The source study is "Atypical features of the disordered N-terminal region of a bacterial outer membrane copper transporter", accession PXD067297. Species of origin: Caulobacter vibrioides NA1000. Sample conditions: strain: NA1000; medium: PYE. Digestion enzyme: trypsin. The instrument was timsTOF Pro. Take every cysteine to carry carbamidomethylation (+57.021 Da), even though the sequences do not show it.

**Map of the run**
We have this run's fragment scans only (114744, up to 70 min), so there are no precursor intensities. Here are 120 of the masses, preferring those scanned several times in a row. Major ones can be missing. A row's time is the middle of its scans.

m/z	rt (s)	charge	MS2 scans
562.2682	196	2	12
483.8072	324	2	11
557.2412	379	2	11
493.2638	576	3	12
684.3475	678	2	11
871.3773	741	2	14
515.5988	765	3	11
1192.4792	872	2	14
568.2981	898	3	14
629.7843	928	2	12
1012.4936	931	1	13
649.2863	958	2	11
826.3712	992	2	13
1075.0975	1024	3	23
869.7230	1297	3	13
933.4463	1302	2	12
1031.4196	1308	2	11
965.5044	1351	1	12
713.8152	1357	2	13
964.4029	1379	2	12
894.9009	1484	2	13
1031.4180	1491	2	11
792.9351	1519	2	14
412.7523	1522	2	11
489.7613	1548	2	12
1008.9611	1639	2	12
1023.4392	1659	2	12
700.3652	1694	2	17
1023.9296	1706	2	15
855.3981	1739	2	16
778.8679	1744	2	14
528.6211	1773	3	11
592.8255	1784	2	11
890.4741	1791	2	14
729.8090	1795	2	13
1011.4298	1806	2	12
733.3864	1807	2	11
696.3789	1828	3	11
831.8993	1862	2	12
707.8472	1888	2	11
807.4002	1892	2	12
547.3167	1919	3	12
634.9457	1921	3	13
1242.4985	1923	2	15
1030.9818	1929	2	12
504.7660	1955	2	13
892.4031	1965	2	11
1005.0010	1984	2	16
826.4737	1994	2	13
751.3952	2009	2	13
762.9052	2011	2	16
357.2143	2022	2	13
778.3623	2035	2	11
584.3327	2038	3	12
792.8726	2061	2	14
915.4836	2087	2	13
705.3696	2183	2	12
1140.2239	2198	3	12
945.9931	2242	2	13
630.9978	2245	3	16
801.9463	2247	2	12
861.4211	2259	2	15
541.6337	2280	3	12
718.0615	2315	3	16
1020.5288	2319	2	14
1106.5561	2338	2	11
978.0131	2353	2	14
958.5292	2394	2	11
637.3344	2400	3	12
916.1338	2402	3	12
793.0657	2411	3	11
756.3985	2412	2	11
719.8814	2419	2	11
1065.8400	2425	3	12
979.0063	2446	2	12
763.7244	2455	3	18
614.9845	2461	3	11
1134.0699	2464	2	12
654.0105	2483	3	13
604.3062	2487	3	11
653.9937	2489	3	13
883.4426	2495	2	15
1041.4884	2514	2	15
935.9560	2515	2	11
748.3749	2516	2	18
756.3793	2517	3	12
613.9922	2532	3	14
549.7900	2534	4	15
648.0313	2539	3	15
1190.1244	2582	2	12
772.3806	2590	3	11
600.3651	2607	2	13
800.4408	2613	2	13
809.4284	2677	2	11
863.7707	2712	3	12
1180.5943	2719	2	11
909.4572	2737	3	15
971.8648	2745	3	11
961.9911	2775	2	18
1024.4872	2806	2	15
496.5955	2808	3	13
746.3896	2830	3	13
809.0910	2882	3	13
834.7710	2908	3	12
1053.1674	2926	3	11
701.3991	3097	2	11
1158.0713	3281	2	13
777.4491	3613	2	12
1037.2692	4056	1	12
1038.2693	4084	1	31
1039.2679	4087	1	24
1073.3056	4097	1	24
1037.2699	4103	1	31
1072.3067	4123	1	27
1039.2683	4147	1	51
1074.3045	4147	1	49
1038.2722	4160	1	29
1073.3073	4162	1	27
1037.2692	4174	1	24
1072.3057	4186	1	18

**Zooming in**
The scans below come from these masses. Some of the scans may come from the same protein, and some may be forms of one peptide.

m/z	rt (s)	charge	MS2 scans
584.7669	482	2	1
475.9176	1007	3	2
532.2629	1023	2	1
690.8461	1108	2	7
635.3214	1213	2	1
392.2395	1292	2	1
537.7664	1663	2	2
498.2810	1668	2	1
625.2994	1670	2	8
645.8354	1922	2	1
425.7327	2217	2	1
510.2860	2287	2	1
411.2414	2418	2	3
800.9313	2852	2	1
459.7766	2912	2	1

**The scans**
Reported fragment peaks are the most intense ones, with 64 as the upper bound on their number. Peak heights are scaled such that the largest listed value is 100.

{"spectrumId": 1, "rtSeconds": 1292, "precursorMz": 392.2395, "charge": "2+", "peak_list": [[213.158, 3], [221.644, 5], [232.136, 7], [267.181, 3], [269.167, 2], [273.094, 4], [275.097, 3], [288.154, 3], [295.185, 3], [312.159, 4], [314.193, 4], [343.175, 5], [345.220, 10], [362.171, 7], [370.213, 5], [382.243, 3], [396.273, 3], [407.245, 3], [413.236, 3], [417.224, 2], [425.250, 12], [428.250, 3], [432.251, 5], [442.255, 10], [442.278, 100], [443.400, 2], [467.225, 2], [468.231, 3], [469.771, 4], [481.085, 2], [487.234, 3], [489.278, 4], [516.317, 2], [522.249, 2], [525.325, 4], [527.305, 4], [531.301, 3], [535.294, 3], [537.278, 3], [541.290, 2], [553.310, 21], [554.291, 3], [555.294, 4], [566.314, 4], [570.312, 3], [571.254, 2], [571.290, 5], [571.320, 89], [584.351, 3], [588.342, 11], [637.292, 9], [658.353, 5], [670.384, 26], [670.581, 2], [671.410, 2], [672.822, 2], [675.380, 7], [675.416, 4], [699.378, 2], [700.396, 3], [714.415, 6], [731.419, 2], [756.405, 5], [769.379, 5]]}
Proposed peptides:
1. LVEPIGR, probability 95%
Source protein: Sphingosine kinase/diacylglycerol kinase-related protein (CCNA_01218, A0A0H3C600)
Peak labels: 442.278 y4, 571.320 y5, 670.384 y6, 553.310 y5-H2O, 425.250 y4-NH3, 345.220 y3, 221.644 y4²⁺, 213.158 b2, 554.291 y5-NH3

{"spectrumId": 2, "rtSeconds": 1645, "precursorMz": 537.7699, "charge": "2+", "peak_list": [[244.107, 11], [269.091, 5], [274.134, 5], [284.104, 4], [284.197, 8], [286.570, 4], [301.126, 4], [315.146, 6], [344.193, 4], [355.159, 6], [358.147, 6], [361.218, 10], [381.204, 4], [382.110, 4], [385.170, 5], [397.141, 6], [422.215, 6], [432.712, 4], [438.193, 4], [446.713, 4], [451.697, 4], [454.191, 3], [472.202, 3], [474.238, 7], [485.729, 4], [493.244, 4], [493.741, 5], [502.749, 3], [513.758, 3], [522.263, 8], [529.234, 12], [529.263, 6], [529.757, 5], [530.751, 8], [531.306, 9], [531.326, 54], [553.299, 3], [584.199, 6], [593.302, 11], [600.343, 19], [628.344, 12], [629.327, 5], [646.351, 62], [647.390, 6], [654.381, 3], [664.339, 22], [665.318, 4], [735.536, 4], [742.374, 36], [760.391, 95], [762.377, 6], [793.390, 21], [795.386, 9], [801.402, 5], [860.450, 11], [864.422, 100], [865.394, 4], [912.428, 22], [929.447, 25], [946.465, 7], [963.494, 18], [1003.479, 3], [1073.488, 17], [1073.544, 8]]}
Proposed peptides: unassigned

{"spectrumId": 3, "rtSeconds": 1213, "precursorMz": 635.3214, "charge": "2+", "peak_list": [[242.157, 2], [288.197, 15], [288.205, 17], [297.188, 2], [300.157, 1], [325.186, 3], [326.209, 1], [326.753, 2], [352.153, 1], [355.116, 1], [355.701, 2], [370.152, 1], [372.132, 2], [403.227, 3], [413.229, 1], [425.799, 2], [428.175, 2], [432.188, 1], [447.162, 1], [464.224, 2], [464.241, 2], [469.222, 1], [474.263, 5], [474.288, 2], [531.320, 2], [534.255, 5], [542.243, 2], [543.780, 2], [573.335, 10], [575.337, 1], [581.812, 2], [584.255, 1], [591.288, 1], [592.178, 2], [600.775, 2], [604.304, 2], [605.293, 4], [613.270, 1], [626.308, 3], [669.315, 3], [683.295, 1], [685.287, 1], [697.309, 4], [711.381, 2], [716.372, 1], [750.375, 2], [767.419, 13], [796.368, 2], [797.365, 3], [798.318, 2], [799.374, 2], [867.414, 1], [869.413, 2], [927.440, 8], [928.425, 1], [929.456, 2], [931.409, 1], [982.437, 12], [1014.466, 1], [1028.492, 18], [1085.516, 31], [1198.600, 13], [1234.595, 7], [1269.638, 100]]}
Proposed peptides:
1. ALGTCGHVADLR, probability 99%
Source protein: tRNA pseudouridine synthase B (truB, P58063)
Peak labels: 1269.638 parent, 1085.516 y10, 1028.492 y9, 288.205 y2, 1198.600 y11, 767.419 y7, 982.437 b10, 573.335 y5, 927.440 y8, 474.263 y4, 534.255 y10-H2O²⁺, 697.309 b7, 325.186 b4-H2O, 669.315 a7, 626.308 parent-H2O²⁺, 403.227 y3, 355.701 y6²⁺, 796.368 b8, 542.243 b6-H2O, 464.224 y8²⁺, 750.375 y7-NH3, 591.288 y11-NH3²⁺, 867.414 b9, 432.188 int LGTC, 355.116 int CGH, 300.157 int ADL

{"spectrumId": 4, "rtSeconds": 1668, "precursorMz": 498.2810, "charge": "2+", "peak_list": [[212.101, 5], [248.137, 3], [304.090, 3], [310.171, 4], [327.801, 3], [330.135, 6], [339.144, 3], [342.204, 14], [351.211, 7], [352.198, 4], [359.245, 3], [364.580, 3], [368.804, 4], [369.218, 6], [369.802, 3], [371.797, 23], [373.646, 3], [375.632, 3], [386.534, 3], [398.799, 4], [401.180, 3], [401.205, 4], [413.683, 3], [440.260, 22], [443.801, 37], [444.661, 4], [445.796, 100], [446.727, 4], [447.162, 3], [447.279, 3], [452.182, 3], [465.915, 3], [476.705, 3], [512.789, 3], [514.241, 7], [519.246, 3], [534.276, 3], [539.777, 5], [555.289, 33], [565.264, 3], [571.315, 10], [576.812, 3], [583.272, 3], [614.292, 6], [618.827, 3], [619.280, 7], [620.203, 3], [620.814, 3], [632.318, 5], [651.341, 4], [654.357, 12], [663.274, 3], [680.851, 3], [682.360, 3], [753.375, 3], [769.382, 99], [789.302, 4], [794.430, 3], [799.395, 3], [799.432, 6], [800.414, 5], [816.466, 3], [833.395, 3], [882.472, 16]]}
Proposed peptides:
1. LLDVDAPPR, probability 99%
Source protein: Sphingosine kinase/diacylglycerol kinase-related protein (CCNA_01218, A0A0H3C600)
Peak labels: 769.382 y7, 555.289 y5, 440.260 y4, 882.472 y8, 342.204 b3, 654.357 y6, 369.218 y3, 352.198 y3-NH3

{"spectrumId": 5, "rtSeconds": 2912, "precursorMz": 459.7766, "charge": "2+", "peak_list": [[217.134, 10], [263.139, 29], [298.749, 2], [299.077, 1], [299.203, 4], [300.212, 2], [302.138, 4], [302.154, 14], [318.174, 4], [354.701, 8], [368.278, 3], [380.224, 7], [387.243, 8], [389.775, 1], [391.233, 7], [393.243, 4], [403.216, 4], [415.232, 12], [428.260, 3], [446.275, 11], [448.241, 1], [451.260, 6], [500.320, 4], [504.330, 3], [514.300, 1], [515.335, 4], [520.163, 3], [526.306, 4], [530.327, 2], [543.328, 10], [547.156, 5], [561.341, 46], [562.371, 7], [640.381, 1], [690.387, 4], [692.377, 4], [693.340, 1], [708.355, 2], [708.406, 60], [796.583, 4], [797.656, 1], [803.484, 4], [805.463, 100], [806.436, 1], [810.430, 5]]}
Proposed peptides:
1. LPFGLKPF, probability 99%
Source protein: Sphingosine kinase/diacylglycerol kinase-related protein (CCNA_01218, A0A0H3C600)
Peak labels: 805.463 y7, 708.406 y6, 561.341 y5, 263.139 y2, 415.232 b4, 446.275 int FGLK, 543.328 int PFGLK, 391.233 y3, 451.260 parent-NH3²⁺, 640.381 int PFGLKP

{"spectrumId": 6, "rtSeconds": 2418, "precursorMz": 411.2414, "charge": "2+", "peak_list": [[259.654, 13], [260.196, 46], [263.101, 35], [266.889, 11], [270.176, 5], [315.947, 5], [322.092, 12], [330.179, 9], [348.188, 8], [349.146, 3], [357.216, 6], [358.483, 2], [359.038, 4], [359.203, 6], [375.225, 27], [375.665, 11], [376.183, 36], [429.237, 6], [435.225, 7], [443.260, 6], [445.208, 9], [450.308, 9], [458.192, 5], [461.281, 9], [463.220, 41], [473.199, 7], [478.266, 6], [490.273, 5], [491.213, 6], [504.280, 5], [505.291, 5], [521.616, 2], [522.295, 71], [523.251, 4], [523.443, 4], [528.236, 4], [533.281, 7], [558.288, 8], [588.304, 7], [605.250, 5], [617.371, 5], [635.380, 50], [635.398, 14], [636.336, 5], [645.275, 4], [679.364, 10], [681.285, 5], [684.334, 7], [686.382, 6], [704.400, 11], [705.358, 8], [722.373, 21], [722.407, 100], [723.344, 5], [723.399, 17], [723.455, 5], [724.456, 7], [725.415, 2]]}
Proposed peptides:
1. VSIFDLK, probability 99%
Source protein: tRNA pseudouridine synthase B (truB, P58063)
Peak labels: 722.407 y6, 522.295 y4, 635.380 y5, 260.196 y2, 463.220 int SIFD, 263.101 int FD, 375.225 y3, 704.400 y6-H2O, 357.216 y3-H2O, 617.371 y5-H2O, 504.280 y4-H2O

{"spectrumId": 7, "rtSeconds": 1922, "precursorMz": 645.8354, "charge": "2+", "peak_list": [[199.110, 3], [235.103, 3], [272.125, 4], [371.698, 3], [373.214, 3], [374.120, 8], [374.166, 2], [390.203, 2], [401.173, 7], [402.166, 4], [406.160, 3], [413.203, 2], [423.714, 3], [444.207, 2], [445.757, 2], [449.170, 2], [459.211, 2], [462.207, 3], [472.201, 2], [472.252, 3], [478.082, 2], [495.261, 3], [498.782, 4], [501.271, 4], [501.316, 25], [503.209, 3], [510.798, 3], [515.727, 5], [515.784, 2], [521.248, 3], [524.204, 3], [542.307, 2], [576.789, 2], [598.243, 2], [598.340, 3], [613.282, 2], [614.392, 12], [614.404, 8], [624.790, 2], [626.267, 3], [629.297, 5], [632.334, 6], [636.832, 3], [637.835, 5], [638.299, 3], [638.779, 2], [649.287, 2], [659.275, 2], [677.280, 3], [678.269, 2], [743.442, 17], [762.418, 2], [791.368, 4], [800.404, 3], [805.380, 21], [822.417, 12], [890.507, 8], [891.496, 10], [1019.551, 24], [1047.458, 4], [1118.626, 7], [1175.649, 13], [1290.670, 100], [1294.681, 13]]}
Proposed peptides:
1. DGVEFELPTRK, probability 99%
Source protein: tRNA pseudouridine synthase B (truB, P58063)
Peak labels: 1290.670 parent, 501.316 y4, 1019.551 y8, 743.442 y6, 1175.649 y10, 614.404 y5, 890.507 y7, 401.173 b4, 1118.626 y9, 272.125 b3, 501.271 y8-H2O²⁺, 636.832 parent-H2O²⁺, 677.280 b6, 406.160 int EFE, 659.275 b6-H2O, 390.203 int FEL, 649.287 a6, 445.757 y7²⁺

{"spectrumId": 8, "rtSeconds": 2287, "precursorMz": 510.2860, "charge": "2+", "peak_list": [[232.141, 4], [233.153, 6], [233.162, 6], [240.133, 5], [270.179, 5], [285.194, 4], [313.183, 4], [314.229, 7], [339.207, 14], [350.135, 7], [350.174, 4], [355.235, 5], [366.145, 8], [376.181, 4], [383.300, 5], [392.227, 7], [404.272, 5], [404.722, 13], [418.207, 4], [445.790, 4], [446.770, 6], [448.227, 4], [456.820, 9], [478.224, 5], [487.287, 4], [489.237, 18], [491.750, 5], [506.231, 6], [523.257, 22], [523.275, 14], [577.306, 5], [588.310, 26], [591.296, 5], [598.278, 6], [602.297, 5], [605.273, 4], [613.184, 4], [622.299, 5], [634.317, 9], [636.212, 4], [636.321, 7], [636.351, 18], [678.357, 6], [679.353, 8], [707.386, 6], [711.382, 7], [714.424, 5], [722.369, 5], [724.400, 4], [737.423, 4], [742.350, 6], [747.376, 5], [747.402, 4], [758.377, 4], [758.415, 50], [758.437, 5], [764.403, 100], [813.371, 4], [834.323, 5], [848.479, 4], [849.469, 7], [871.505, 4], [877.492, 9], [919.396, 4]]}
Proposed peptides:
1. AALGALFGGSR, probability 99%
Source protein: Sphingosine kinase/diacylglycerol kinase-related protein (CCNA_01218, A0A0H3C600)
Peak labels: 764.403 y8, 758.415 b9, 523.257 y5, 636.351 y6, 877.492 y9, 707.386 y7, 506.231 y5-NH3, 355.235 int LGAL, 747.376 y8-NH3, 313.183 b4, 285.194 a4

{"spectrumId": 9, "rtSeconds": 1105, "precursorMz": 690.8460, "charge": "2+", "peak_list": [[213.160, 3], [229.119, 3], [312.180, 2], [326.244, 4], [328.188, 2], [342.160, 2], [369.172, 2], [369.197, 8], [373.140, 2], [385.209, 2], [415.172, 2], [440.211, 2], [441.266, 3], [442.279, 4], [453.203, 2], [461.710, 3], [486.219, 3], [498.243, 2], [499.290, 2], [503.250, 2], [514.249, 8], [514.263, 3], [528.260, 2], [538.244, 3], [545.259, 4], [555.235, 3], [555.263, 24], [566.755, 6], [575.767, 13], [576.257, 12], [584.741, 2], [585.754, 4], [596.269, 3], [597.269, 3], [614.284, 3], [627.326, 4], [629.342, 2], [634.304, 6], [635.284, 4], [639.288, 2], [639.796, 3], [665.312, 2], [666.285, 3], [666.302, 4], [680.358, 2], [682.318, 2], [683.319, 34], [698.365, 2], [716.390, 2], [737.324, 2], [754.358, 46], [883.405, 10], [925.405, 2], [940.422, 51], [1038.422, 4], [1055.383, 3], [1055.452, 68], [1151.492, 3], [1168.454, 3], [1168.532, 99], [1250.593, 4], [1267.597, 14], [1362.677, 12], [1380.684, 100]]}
Proposed peptides:
1. LVLDGEAQGEGHR, probability 99%
Source protein: Sphingosine kinase/diacylglycerol kinase-related protein (CCNA_01218, A0A0H3C600)
Peak labels: 1380.684 parent, 1168.532 y11, 1055.452 y10, 940.422 y9, 754.358 y7, 683.319 y6, 555.263 y5, 1267.597 y12, 575.767 y11-H2O²⁺, 576.257 y11-NH3²⁺, 883.405 y8, 369.197 y3, 634.304 y12²⁺, 1038.422 y10-NH3, 1250.593 y12-NH3, 627.326 b6, 326.244 b3, 666.302 y6-NH3, 538.244 y5-NH3, 461.710 y9-H2O²⁺, 213.160 b2, 229.119 int LD, 1151.492 y11-NH3, 441.266 b4, 698.365 b7, 328.188 int VLD, 369.172 y7-NH3²⁺, 737.324 y7-NH3, 312.180 y2, 665.312 y6-H2O, 680.358 b7-H2O, 342.160 y6²⁺, 385.209 int VLDG, 498.243 y4

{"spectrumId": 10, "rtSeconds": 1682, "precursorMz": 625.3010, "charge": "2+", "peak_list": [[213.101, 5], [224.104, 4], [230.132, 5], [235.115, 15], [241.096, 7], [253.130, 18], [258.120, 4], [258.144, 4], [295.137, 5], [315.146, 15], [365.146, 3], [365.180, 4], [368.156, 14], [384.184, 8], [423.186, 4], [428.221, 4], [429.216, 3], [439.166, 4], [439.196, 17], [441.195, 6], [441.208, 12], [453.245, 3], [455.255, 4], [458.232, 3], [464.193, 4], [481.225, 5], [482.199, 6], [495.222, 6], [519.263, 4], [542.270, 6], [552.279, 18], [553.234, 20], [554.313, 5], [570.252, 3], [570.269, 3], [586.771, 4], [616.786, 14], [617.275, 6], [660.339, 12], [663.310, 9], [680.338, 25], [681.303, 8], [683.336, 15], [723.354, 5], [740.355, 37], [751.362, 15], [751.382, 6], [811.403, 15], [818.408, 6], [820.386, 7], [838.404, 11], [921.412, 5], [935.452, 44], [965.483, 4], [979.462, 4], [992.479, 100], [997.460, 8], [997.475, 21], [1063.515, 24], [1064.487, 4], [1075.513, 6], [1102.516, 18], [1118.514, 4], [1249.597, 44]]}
Proposed peptides:
1. WAGPSAQIADPH, probability 99%
Source protein: Rhomboid family protease (CCNA_02710, A0A0H3CBB7)
Peak labels: 992.479 y10, 1249.597 parent, 935.452 y9, 680.338 y6, 1063.515 y11, 997.475 b10, 552.279 y5, 253.130 y2, 439.196 y4, 811.403 b8, 315.146 b3, 616.786 parent-NH3²⁺, 368.156 y3, 838.404 y8, 663.310 y6-NH3, 681.303 b7-NH3, 820.386 y8-H2O, 751.382 y7, 542.270 a6, 481.225 b5-H2O, 230.132 a2, 258.120 b2, 979.462 b10-H2O, 570.269 b6

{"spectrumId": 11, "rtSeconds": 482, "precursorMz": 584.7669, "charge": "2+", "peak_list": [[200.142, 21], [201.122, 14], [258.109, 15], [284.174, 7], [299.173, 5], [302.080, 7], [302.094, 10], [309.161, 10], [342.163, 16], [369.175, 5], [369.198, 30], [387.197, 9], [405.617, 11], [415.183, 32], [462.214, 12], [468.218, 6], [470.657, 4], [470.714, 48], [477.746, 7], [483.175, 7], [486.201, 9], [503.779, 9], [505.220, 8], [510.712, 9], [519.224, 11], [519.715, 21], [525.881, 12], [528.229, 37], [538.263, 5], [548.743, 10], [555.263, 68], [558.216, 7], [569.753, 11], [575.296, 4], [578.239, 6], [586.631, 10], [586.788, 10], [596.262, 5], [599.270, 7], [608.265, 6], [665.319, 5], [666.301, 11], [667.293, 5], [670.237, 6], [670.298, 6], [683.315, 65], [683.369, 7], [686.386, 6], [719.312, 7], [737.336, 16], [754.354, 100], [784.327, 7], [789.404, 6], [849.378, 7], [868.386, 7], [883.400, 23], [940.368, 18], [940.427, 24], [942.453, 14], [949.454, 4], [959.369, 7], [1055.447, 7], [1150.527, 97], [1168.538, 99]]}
Relative to scan 9, the neutral mass is about 212.16 Da lighter. Recurring here: scan 9's y3, y5, y6, y6²⁺, y7, y8, y9 and y10. Shifted by that mass, divided by the ion's charge: that scan's y12²⁺ to 528.229 (y10²⁺ here).
Proposed peptides:
1. LDGEAQGEGHR, probability 99%
Source protein: Sphingosine kinase/diacylglycerol kinase-related protein (CCNA_01218, A0A0H3C600)
Peak labels: 754.354 y7, 1168.538 parent, 555.263 y5, 683.315 y6, 470.714 y9²⁺, 528.229 y10²⁺, 415.183 b4, 369.198 y3, 940.427 y9, 883.400 y8, 519.715 y10-NH3²⁺, 342.163 y6²⁺, 737.336 y7-NH3, 258.109 int GEA, 201.122 a2, 666.301 y6-NH3, 519.224 y10-H2O²⁺, 1055.447 y10, 468.218 b5-H2O, 369.175 y7-NH3²⁺, 596.262 b6-H2O, 665.319 y6-H2O

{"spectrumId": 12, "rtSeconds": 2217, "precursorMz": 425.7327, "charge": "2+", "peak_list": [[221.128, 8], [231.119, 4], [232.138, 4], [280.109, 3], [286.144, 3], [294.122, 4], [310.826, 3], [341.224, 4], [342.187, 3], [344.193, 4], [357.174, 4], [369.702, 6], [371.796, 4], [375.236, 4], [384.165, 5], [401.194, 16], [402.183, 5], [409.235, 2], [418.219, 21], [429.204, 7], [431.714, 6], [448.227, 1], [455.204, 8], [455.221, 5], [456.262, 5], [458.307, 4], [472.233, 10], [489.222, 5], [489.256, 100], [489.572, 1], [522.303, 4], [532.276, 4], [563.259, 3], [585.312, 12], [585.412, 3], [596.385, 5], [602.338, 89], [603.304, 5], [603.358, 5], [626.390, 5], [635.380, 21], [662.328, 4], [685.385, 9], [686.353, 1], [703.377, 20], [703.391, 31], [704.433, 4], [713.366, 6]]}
Proposed peptides:
1. FTIAWGR, probability 99%
Source protein: tRNA pseudouridine synthase B (truB, P58063)
Peak labels: 489.256 y4, 602.338 y5, 703.391 y6, 418.219 y3, 401.194 y3-NH3, 585.312 y5-NH3, 472.233 y4-NH3, 685.385 y6-H2O, 221.128 a2, 344.193 b3-H2O, 232.138 y2, 686.353 y6-NH3

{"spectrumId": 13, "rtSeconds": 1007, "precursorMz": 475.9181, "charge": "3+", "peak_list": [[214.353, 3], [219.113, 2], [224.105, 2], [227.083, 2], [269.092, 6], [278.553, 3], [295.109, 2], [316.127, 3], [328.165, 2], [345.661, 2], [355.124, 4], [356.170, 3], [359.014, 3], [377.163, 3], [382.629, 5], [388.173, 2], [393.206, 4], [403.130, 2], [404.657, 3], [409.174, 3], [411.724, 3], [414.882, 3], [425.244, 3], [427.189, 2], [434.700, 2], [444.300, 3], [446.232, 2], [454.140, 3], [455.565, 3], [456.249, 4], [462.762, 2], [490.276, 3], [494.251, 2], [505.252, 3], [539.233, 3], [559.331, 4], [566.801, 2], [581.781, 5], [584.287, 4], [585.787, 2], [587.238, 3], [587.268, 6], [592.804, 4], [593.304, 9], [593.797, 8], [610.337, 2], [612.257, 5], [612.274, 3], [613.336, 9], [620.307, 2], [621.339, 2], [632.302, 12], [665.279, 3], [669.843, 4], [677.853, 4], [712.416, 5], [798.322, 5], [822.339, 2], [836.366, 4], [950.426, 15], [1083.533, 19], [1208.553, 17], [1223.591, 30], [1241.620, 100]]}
Relative to scan 3, the neutral mass is about 156.10 Da heavier. Moved by the same mass: scan 3's y2 to 444.300 (y3 here), y3 to 559.331 (y4 here), y8 to 1083.533 (y9 here), y10 to 1241.620 (y11 here).
Proposed peptides:
1. ALGTCGHVADLRR, probability 99%
Source protein: tRNA pseudouridine synthase B (truB, P58063)
Peak labels: 1241.620 y11, 1223.591 y11-H2O, 1083.533 y9, 613.336 y5-NH3, 712.416 y6-NH3, 677.853 y12²⁺, 559.331 y4, 592.804 y10²⁺, 584.287 y10-NH3²⁺, 444.300 y3, 425.244 y7-NH3²⁺

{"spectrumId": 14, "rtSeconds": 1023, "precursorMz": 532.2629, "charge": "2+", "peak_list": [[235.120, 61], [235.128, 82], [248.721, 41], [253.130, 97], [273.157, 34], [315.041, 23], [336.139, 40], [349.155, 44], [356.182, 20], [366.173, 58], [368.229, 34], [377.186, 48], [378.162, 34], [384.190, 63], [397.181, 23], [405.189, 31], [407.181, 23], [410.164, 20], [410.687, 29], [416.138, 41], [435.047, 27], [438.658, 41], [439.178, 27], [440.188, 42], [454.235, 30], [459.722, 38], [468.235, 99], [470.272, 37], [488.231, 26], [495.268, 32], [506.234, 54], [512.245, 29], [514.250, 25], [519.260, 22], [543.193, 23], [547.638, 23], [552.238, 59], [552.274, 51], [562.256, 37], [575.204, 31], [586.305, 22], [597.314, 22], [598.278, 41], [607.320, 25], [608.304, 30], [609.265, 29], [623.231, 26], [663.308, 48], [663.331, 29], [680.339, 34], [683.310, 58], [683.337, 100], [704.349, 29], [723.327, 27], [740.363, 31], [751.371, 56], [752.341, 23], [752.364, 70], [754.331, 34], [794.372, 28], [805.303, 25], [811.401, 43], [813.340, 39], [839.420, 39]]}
Against scan 10, this peptide measures about 186.08 Da lighter. The peaks in common include that scan's y2, y5, y6 and y7. Moved by the same mass: scan 10's b6 to 384.190 (b5 here), b10 to 811.401 (b9 here).
Proposed peptides:
1. AGPSAQIADPH, probability 99%
Source protein: Rhomboid family protease (CCNA_02710, A0A0H3CBB7)
Peak labels: 468.235 y9²⁺, 253.130 y2, 384.190 b5, 235.120 y2-H2O, 366.173 b5-H2O, 751.371 y7, 552.274 y5, 663.308 y6-NH3, 811.401 b9, 459.722 y9-NH3²⁺, 680.339 y6, 608.304 b7-NH3, 512.245 b6, 794.372 b9-NH3, 488.231 y10-NH3²⁺, 607.320 b7-H2O

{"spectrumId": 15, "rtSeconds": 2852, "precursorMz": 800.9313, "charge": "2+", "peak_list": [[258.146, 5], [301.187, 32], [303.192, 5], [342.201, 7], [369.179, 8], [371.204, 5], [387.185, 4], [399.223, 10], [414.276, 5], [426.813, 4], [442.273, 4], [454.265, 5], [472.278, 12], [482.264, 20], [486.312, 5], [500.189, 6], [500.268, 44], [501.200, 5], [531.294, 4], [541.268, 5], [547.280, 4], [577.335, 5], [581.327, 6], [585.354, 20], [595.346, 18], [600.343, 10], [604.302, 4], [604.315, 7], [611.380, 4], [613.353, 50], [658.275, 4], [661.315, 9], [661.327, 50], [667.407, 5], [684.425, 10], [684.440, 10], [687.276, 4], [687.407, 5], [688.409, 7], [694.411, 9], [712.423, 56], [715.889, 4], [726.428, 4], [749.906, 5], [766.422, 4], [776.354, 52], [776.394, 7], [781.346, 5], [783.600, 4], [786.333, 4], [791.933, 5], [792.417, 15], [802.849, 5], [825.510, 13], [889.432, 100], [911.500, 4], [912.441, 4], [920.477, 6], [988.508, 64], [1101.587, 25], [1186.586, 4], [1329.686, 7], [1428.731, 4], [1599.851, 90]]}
Proposed peptides:
1. TGLDLLVIDGGDGTVR, probability 99%
Source protein: Sphingosine kinase/diacylglycerol kinase-related protein (CCNA_01218, A0A0H3C600)
Peak labels: 889.432 y9, 988.508 y10, 712.423 b7, 776.354 y8, 661.327 y7, 613.353 b6, 500.268 b5, 1101.587 y11, 585.354 a6, 482.264 b5-H2O, 595.346 b6-H2O, 792.417 parent-NH3²⁺, 825.510 b8, 472.278 a5, 399.223 int GLDL, 684.425 a7, 694.411 b7-H2O, 369.179 b4-H2O, 1329.686 y13, 342.201 int LDL, 791.933 parent-H2O²⁺, 258.146 int GTV, 604.302 y6, 547.280 y5, 387.185 b4

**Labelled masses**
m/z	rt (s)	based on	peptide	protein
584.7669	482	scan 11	LDGEAQGEGHR	Sphingosine kinase/diacylglycerol kinase-related protein (A0A0H3C600)
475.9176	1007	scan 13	ALGTCGHVADLRR	truB
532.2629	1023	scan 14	AGPSAQIADPH	Rhomboid family protease (A0A0H3CBB7)
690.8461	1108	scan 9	LVLDGEAQGEGHR	Sphingosine kinase/diacylglycerol kinase-related protein (A0A0H3C600)
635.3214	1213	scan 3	ALGTCGHVADLR	truB
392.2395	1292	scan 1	LVEPIGR	Sphingosine kinase/diacylglycerol kinase-related protein (A0A0H3C600)
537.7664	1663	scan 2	unlabelled	-
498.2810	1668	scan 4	LLDVDAPPR	Sphingosine kinase/diacylglycerol kinase-related protein (A0A0H3C600)
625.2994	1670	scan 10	WAGPSAQIADPH	Rhomboid family protease (A0A0H3CBB7)
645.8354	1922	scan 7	DGVEFELPTRK	truB
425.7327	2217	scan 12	FTIAWGR	truB
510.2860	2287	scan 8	AALGALFGGSR	Sphingosine kinase/diacylglycerol kinase-related protein (A0A0H3C600)
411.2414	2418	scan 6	VSIFDLK	truB
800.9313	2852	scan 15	TGLDLLVIDGGDGTVR	Sphingosine kinase/diacylglycerol kinase-related protein (A0A0H3C600)
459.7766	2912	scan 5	LPFGLKPF	Sphingosine kinase/diacylglycerol kinase-related protein (A0A0H3C600)

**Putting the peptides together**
- Scans 1, 4, 5, 8, 9, 11 and 15: 7 peptides of Sphingosine kinase/diacylglycerol kinase-related protein (CCNA_01218, A0A0H3C600). These scans cover residues 55-61, 74-89, 198-208, 219-231, 242-249 and 258-266 of its 330 residues.
- Scans 3, 6, 7, 12 and 13: 5 peptides of tRNA pseudouridine synthase B (truB, P58063). These scans cover residues 77-83, 141-158 and 190-202 of its 310 residues.
- Scans 10 and 14: 2 peptides of Rhomboid family protease (CCNA_02710, A0A0H3CBB7). These scans cover residues 207-218 of its 218 residues.